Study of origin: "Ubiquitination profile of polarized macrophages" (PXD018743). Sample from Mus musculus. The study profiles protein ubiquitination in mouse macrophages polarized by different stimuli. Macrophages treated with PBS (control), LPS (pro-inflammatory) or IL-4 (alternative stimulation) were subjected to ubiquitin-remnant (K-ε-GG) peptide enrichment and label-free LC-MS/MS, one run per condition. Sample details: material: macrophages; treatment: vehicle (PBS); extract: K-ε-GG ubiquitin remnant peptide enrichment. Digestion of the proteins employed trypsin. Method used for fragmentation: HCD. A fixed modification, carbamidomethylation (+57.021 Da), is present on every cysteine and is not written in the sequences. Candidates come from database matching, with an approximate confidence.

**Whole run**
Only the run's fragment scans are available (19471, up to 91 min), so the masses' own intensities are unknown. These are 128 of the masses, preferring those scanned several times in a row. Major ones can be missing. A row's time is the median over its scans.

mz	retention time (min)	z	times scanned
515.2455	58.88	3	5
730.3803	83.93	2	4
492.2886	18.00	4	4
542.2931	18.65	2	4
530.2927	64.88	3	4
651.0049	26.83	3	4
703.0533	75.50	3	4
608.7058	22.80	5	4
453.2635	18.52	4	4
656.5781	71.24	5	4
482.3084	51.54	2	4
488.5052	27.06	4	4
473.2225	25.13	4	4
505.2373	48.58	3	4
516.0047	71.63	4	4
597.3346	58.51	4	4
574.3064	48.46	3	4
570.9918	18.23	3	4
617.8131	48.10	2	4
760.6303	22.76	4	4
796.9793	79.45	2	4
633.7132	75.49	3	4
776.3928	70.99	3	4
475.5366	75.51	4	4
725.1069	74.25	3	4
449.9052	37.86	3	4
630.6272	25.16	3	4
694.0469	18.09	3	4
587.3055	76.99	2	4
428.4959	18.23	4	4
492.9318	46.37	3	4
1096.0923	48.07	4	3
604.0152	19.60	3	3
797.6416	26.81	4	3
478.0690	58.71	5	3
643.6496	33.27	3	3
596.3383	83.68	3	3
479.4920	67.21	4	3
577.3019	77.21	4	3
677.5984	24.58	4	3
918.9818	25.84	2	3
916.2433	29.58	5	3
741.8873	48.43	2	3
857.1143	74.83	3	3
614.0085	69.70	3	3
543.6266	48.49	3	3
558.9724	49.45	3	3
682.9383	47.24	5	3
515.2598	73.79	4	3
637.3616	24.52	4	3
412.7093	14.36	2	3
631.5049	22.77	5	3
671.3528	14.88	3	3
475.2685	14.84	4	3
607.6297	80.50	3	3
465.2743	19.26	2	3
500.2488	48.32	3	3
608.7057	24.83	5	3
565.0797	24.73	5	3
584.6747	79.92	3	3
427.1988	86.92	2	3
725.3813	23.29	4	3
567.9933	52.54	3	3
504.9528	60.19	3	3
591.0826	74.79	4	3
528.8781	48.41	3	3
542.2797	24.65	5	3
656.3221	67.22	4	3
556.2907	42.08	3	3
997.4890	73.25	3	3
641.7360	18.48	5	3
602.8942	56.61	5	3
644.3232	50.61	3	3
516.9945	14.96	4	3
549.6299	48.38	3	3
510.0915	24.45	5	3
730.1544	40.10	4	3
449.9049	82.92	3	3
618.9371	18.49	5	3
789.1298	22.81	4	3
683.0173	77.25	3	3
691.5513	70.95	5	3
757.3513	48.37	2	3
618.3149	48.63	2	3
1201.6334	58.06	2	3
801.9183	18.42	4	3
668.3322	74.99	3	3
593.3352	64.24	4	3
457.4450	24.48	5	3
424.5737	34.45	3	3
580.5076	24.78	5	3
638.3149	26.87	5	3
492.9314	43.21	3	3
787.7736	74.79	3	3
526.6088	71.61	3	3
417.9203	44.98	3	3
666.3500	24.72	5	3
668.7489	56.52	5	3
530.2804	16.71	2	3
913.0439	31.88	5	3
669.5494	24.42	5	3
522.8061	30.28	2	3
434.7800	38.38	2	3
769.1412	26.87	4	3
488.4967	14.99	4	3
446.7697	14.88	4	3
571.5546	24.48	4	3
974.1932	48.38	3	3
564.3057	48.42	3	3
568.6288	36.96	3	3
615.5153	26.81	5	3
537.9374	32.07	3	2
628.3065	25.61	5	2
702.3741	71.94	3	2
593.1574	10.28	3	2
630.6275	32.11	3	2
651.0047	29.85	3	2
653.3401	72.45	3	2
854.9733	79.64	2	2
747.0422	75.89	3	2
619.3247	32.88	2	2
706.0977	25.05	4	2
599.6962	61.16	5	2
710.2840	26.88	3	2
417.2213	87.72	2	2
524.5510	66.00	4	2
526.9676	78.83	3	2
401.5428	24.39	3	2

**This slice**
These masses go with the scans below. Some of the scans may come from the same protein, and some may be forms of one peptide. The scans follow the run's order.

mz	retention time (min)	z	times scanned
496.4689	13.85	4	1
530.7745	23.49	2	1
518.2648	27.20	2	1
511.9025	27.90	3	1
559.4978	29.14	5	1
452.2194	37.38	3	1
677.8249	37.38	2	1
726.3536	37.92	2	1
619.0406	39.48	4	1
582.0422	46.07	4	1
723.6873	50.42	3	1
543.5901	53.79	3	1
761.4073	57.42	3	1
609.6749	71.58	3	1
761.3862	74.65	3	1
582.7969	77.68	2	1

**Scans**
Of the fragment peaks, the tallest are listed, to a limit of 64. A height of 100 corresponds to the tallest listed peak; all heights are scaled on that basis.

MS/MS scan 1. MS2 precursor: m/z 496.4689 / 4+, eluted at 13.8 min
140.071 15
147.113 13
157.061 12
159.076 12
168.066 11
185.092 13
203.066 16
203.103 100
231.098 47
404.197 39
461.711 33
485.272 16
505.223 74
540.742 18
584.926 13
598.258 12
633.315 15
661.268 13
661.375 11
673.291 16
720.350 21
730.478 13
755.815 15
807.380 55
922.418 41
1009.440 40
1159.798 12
Putative peptide: TEK[GG]SGGNDASDSSDNKEK (confidence 99%)
From: Abasic site processing protein HMCES (Hmces, Q8R1M0)
Matched peaks: {"147.113": "y1", "159.076": "internal-AS", "203.066": "internal-SD", "203.103": "a2", "231.098": "b2", "404.197": "y7++", "461.711": "y8++", "505.223": "y9++", "540.742": "y10++", "584.926": "y16+++", "598.258": "y11++", "633.315": "y5", "720.350": "y6", "755.815": "y15++", "807.380": "y7", "922.418": "y8", "1009.440": "y9"}

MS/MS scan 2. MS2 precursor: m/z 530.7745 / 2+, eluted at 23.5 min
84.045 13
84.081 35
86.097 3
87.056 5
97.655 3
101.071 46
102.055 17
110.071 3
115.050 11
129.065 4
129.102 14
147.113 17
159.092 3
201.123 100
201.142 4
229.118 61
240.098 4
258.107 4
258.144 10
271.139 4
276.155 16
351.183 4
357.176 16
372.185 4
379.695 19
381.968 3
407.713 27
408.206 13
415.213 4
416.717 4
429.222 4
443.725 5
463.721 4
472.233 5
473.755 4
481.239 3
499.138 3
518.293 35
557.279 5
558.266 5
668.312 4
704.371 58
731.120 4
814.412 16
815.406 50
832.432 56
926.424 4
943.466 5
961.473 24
Putative peptide: VEQWK[GG]EK (confidence 99%)
From: Polycomb group protein ASXL1 (Asxl1, P59598)
Matched peaks: {"84.045": "imm(E-H2O)", "84.081": "imm(K-NH3)", "101.071": "imm(Q)", "102.055": "imm(E)", "129.102": "y1-H2O", "147.113": "y1", "159.092": "imm(W)", "201.123": "a2", "229.118": "b2", "240.098": "internal-EQ-H2O", "258.107": "internal-EQ", "258.144": "y2-H2O", "276.155": "y2", "357.176": "b3", "372.185": "internal-K[GG]E", "407.713": "y5-H2O++", "408.206": "y5-NH3++", "416.717": "y5++", "429.222": "internal-WK[GG]", "472.233": "y6-H2O++", "481.239": "y6++", "518.293": "y3", "557.279": "internal-QWK[GG]", "558.266": "internal-WK[GG]E", "704.371": "y4", "814.412": "y5-H2O", "815.406": "y5-NH3", "832.432": "y5", "943.466": "y6-H2O", "961.473": "y6"}

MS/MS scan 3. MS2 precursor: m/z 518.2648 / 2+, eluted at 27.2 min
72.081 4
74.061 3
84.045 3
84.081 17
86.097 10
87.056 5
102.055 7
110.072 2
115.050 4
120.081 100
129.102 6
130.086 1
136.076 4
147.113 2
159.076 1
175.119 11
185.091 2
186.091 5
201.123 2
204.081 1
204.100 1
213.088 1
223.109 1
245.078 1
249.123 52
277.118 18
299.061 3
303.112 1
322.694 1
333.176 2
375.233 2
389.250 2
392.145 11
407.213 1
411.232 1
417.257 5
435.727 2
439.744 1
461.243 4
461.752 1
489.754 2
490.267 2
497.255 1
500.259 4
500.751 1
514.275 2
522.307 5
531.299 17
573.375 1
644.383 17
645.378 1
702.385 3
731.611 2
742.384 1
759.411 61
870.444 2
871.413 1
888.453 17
Putative peptide: FEDLNK[GG]R (confidence 99%)
From: Guanine nucleotide-binding protein G(i) subunit alpha-2 (Gnai2, P08752) (or a close relative)
Matched peaks: {"84.045": "imm(E-H2O)", "86.097": "imm(L/I)", "87.056": "imm(N)", "102.055": "imm(E)", "120.081": "imm(F)", "175.119": "y1", "245.078": "internal-ED", "249.123": "a2", "277.118": "b2", "322.694": "y4++", "392.145": "b3", "417.257": "y2", "435.727": "y6-H2O++", "514.275": "y3-NH3", "531.299": "y3", "644.383": "y4", "742.384": "y5-NH3", "759.411": "y5", "870.444": "y6-H2O", "888.453": "y6"}

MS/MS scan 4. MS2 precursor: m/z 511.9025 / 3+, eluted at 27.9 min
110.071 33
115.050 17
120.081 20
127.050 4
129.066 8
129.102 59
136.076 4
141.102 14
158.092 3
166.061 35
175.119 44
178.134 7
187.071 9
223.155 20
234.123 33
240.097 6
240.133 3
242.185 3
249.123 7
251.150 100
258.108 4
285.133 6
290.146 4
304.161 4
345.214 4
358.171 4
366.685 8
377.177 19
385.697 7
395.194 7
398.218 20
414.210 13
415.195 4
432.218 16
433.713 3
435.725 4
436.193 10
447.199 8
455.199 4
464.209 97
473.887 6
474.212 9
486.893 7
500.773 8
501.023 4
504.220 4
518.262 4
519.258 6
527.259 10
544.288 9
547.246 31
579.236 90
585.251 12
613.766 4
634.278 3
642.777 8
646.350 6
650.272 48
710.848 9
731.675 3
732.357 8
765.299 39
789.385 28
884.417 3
Putative peptide: LHFEK[GG]DADSSDR (confidence 99%)
From: Abasic site processing protein HMCES (Hmces, Q8R1M0)
Matched peaks: {"110.071": "imm(H)", "120.081": "imm(F)", "158.092": "y1-NH3", "175.119": "y1", "187.071": "internal-DA", "223.155": "a2", "251.150": "b2", "285.133": "internal-HF", "290.146": "y2", "358.171": "internal-K[GG]D", "377.177": "y3", "398.218": "b3", "433.713": "b6-H2O++", "464.209": "y4", "504.220": "y8++", "519.258": "internal-FEK[GG]", "527.259": "b4", "579.236": "y5", "634.278": "internal-FEK[GG]D", "650.272": "y6", "765.299": "y7", "884.417": "b6"}

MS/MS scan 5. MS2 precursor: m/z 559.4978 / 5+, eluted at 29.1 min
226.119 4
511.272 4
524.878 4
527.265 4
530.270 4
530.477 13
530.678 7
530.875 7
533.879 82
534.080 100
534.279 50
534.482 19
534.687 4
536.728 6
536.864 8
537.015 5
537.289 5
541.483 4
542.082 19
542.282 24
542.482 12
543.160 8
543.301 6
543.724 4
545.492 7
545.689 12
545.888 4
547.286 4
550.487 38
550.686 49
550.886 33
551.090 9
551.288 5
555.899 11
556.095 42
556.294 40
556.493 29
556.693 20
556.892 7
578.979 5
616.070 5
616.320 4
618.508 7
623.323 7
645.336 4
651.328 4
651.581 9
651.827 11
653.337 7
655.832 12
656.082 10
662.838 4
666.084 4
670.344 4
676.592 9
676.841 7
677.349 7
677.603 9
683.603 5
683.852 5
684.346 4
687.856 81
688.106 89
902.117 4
Putative peptide: not identified

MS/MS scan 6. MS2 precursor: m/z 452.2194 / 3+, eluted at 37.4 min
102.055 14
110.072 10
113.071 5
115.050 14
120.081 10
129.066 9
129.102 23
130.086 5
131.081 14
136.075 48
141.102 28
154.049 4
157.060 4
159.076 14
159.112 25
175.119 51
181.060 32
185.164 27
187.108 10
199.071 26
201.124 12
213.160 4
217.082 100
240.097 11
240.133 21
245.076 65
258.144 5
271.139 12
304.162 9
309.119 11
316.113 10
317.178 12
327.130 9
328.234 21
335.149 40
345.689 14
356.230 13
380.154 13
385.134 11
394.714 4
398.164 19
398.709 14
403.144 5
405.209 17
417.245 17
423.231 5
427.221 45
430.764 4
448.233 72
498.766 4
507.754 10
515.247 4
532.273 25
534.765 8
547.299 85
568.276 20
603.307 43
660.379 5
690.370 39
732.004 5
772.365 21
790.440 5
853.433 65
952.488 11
Putative peptide: DEASVYK[GG]ICR (confidence 99%)
From: Protein O-GlcNAcase (Oga, Q9EQQ9)
Matched peaks: {"102.055": "imm(E)", "131.081": "internal-AS-CO", "136.075": "imm(Y)", "159.076": "internal-AS", "159.112": "internal-SV-CO", "175.119": "y1", "187.108": "internal-SV", "217.082": "a2", "240.133": "internal-ASV-H2O", "245.076": "b2", "258.144": "internal-ASV", "316.113": "b3", "328.234": "internal-K[GG]I-CO", "335.149": "y2", "345.689": "y4++", "356.230": "internal-K[GG]I", "385.134": "b4-H2O", "403.144": "b4", "427.221": "y5++", "448.233": "y3", "690.370": "y4", "853.433": "y5"}

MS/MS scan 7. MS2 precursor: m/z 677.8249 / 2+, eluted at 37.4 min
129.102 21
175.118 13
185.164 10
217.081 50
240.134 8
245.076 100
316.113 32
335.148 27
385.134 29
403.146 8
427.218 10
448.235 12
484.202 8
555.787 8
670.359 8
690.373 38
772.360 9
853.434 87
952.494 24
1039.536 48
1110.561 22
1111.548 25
Same neutral mass as scan 6, at another charge and at about the same time. Shared peaks include that scan's b3, b4, y1, y2, y3, y4, y5 and y5++.
Putative peptide: DEASVYK[GG]ICR (confidence 99%)
From: Protein O-GlcNAcase (Oga, Q9EQQ9)
Matched peaks: {"175.118": "y1", "217.081": "a2", "245.076": "b2", "316.113": "b3", "335.148": "y2", "385.134": "b4-H2O", "403.146": "b4", "427.218": "y5++", "448.235": "y3", "484.202": "b5-H2O", "555.787": "y8++", "690.373": "y4", "853.434": "y5", "952.494": "y6", "1039.536": "y7", "1110.561": "y8"}

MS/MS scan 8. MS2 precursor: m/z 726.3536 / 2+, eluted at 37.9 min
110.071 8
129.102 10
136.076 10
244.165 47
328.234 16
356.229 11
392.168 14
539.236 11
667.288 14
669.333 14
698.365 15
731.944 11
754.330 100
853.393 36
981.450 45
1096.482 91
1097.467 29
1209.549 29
Putative peptide: K[GG]LDQVSQFGCR (confidence 99%)
From: Protein O-GlcNAcase (Oga, Q9EQQ9)
Matched peaks: {"328.234": "a2", "356.229": "b2", "392.168": "y3", "539.236": "y4", "667.288": "y5", "698.365": "b5", "754.330": "y6", "853.393": "y7", "981.450": "y8", "1096.482": "y9", "1209.549": "y10"}

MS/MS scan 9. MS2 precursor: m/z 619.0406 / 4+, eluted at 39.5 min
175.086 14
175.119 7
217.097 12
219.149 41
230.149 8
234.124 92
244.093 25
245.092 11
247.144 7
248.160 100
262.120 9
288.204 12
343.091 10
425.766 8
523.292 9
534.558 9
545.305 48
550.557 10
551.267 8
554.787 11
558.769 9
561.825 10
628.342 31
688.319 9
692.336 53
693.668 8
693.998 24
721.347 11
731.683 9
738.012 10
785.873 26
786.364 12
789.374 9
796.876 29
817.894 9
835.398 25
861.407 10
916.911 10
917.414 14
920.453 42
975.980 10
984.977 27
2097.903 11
Putative peptide: NFDQEGLVEHCK[GG]LTHSTDTK (confidence 99%)
From: E3 ubiquitin-protein ligase RNF114 (Rnf114, Q9ET26)
Matched peaks: {"230.149": "y2-H2O", "234.124": "a2", "244.093": "internal-DQ", "245.092": "b2-NH3", "248.160": "y2", "262.120": "b2", "551.267": "y5", "688.319": "y6", "721.347": "y11++", "738.012": "y18+++", "785.873": "y12++", "789.374": "y7", "835.398": "y13++", "920.453": "y15++", "975.980": "y16-H2O++", "984.977": "y16++"}

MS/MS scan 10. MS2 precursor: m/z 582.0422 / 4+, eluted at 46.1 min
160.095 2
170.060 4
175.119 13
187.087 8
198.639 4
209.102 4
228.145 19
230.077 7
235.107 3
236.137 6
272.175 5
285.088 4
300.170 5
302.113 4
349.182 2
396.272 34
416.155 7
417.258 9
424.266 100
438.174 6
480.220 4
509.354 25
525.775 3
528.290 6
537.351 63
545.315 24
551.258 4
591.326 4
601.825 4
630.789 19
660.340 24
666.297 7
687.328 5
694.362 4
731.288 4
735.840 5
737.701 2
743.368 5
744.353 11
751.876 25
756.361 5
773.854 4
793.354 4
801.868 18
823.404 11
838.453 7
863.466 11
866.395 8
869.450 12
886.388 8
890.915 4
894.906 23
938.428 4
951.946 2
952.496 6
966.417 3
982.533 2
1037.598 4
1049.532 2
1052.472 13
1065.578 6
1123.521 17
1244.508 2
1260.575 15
Putative peptide: RAPVIWDNIHANDYDQK[GG]R (confidence 99%)
From: Protein O-GlcNAcase (Oga, Q9EQQ9)
Matched peaks: {"175.119": "y1", "209.102": "internal-HA", "228.145": "b2", "230.077": "internal-DN", "272.175": "internal-IW-CO", "300.170": "internal-IW", "302.113": "internal-WD", "396.272": "a4", "416.155": "internal-WDN", "417.258": "y2", "424.266": "b4", "438.174": "internal-HAND", "480.220": "internal-DNIH", "509.354": "a5", "528.290": "y3-NH3", "537.351": "b5", "545.315": "y3", "601.825": "b10++", "630.789": "y9++", "660.340": "y4", "687.328": "y10++", "694.362": "b12++", "735.840": "y11-NH3++", "743.368": "b13-NH3++", "744.353": "y11++", "751.876": "b13++", "793.354": "y12-NH3++", "801.868": "y12++", "823.404": "y5", "838.453": "b7", "886.388": "y13-NH3++", "890.915": "b15++", "894.906": "y13++", "938.428": "y6", "952.496": "b8", "1052.472": "y7", "1065.578": "b9", "1123.521": "y8", "1260.575": "y9"}

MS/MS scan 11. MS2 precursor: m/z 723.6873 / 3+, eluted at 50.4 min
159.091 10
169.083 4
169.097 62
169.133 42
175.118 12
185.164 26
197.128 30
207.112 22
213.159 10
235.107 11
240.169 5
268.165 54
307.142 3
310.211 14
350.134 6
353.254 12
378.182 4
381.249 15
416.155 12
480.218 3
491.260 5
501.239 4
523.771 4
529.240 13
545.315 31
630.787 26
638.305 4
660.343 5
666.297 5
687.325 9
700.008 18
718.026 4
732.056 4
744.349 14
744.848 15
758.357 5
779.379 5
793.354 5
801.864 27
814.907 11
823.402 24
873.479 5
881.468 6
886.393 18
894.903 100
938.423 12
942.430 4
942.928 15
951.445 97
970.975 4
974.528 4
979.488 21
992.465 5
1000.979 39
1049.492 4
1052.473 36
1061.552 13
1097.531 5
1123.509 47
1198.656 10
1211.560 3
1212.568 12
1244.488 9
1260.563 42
Against scan 10, the neutral mass is about 156.10 Da lighter. Recurring here: scan 10's y7, y8, y9, y9++, y10++, y11++, y12++ and y13++. Shifted by that mass, divided by the ion's charge: scan 10's b4 to 268.165 (b3 here), b5 to 381.249 (b4 here), b10++ to 523.771 (b9++ here).
Putative peptide: APVIWDNIHANDYDQK[GG]R (confidence 99%)
From: Protein O-GlcNAcase (Oga, Q9EQQ9)
Matched peaks: {"159.091": "imm(W)", "169.097": "b2", "169.133": "internal-PV-CO", "175.118": "y1", "185.164": "internal-VI-CO", "197.128": "internal-PV", "213.159": "internal-VI", "240.169": "a3", "268.165": "b3", "310.211": "internal-PVI", "353.254": "a4", "381.249": "b4", "416.155": "internal-WDN", "480.218": "internal-DNIH", "523.771": "b9++", "529.240": "internal-IWDN", "545.315": "y3", "630.787": "y9++", "660.343": "y4", "687.325": "y10++", "700.008": "y16+++", "744.349": "y11++", "744.848": "y11++ isotope", "793.354": "y12-NH3++", "801.864": "y12++", "823.402": "y5", "886.393": "y13-NH3++", "894.903": "y13++", "938.423": "y6", "942.928": "y14-NH3++", "951.445": "y14++", "992.465": "y15-NH3++", "1000.979": "y15++", "1052.473": "y7", "1123.509": "y8", "1260.563": "y9"}

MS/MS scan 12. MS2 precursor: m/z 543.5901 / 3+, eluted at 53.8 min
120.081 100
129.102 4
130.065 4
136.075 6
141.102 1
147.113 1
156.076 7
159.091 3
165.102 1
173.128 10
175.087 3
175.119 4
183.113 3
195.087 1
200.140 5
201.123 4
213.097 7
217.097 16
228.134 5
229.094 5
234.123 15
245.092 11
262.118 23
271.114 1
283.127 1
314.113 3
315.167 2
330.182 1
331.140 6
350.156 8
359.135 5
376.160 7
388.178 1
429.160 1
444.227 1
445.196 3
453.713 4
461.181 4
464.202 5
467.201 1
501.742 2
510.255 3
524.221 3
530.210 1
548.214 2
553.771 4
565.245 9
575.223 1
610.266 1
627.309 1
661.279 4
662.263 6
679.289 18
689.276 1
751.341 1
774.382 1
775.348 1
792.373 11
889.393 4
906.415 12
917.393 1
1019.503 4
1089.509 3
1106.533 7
Putative peptide: unidentified

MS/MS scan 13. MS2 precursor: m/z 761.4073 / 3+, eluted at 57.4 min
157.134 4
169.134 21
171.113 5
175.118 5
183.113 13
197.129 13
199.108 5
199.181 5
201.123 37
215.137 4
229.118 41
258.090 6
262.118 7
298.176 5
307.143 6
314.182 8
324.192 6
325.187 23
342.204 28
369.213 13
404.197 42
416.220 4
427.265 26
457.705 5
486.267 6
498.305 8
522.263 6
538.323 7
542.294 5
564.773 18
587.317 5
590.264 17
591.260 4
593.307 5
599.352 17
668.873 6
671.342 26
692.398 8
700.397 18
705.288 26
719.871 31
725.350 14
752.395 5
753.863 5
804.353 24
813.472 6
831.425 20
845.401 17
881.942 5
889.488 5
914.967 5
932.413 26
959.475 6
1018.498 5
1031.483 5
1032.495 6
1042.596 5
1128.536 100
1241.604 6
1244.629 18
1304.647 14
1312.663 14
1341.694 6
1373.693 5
Putative peptide: EVLLTTAK[GG]AIPVQVDGEPCK (confidence 99%)
From: Diacylglycerol kinase zeta (Dgkz, Q80UP3)
Matched peaks: {"169.134": "internal-PV-CO", "197.129": "internal-PV", "201.123": "a2", "215.137": "internal-LT", "229.118": "b2", "258.090": "internal-PC", "307.143": "y2", "314.182": "internal-AK[GG]", "324.192": "b3-H2O", "325.187": "internal-PVQ", "342.204": "b3", "404.197": "y3", "427.265": "internal-K[GG]AI", "457.705": "y8-H2O++", "486.267": "internal-TAK[GG]A", "498.305": "internal-AK[GG]AI", "538.323": "b5-H2O", "564.773": "y10++", "590.264": "y5", "705.288": "y6", "804.353": "y7", "932.413": "y8", "1031.483": "y9", "1032.495": "y9 isotope", "1128.536": "y10", "1312.663": "y12"}

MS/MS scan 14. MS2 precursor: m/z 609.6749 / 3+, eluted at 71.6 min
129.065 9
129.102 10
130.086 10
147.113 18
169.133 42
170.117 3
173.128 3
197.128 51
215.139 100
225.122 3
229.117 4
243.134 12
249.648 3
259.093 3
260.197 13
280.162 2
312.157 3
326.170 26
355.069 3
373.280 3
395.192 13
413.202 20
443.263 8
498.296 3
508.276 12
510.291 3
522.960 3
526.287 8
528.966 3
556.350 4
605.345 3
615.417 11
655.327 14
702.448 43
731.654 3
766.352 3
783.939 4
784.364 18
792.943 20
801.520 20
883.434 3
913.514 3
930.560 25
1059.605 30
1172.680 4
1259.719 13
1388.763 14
Putative peptide: EIPVESIEEVSK[GG]IIK (confidence 99%)
From: Protein O-GlcNAcase (Oga, Q9EQQ9)
Matched peaks: {"129.102": "y1-H2O", "130.086": "y1-NH3", "147.113": "y1", "169.133": "internal-PV-CO", "197.128": "internal-PV", "215.139": "a2", "225.122": "b2-H2O", "229.117": "internal-VE", "243.134": "b2", "259.093": "internal-EE", "260.197": "y2", "326.170": "internal-PVE", "373.280": "y3", "413.202": "internal-PVES", "443.263": "internal-SK[GG]I", "526.287": "internal-PVESI", "528.966": "y13+++", "615.417": "y4", "655.327": "b6", "702.448": "y5", "783.939": "y13-H2O++", "792.943": "y13++", "801.520": "y6", "930.560": "y7", "1059.605": "y8", "1172.680": "y9", "1259.719": "y10", "1388.763": "y11"}

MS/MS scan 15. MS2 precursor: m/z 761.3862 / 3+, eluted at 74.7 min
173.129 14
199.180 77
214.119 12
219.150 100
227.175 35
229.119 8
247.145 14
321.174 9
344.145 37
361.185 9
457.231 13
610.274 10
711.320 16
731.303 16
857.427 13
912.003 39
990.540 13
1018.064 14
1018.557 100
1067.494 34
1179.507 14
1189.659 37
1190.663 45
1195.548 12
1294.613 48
Putative peptide: ILDDIFASLVQNK[GG]TSSDSSK (confidence 90%)
From: Lysine-specific demethylase 3A (Kdm3a, Q6PCM1)
Matched peaks: {"199.180": "a2", "227.175": "b2", "321.174": "y3", "344.145": "internal-LDD", "457.231": "b4", "610.274": "y6", "711.320": "y7", "857.427": "b8-H2O", "1067.494": "y9", "1195.548": "y10", "1294.613": "y11"}

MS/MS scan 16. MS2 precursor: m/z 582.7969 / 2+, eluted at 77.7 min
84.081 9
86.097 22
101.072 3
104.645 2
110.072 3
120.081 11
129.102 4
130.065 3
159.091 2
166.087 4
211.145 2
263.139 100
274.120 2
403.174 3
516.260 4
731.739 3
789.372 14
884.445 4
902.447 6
Putative peptide: CK[GG]ISWIPF (confidence 99%)
From: Protein O-GlcNAcase (Oga, Q9EQQ9)
Matched peaks: {"86.097": "imm(L/I)", "120.081": "imm(F)", "159.091": "imm(W)", "166.087": "y1", "211.145": "internal-IP", "263.139": "y2", "274.120": "internal-SW", "403.174": "b2", "516.260": "b3", "789.372": "b5", "884.445": "b6-H2O", "902.447": "b6"}

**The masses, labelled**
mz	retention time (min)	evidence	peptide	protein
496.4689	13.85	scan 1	TEK[GG]SGGNDASDSSDNKEK	Hmces
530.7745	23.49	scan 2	VEQWK[GG]EK	Asxl1
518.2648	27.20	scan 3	FEDLNK[GG]R	Gnai2 (or a close relative)
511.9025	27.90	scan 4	LHFEK[GG]DADSSDR	Hmces
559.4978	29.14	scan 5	unassigned	-
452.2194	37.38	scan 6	DEASVYK[GG]ICR	Oga
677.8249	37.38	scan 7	DEASVYK[GG]ICR	Oga
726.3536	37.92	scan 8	K[GG]LDQVSQFGCR	Oga
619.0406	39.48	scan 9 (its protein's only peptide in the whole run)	NFDQEGLVEHCK[GG]LTHSTDTK	Rnf114 (rests on one peptide)
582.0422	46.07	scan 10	RAPVIWDNIHANDYDQK[GG]R	Oga
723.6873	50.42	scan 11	APVIWDNIHANDYDQK[GG]R	Oga
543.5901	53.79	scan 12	unassigned	-
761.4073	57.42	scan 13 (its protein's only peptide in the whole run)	EVLLTTAK[GG]AIPVQVDGEPCK	Dgkz (rests on one peptide)
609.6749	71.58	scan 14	EIPVESIEEVSK[GG]IIK	Oga
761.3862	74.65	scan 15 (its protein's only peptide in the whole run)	ILDDIFASLVQNK[GG]TSSDSSK	Kdm3a (rests on one peptide)
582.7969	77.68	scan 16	CK[GG]ISWIPF	Oga

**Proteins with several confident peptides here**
- Scans 1 and 4: 2 peptides of Abasic site processing protein HMCES (Hmces, Q8R1M0). These scans cover residues 57-68 and 149-166 of its 353 residues.
- Scans 6, 7, 8, 10, 11, 14 and 16: 6 peptides of Protein O-GlcNAcase (Oga, Q9EQQ9). These scans cover residues 157-167, 258-290, 724-733 and 793-800 of its 916 residues.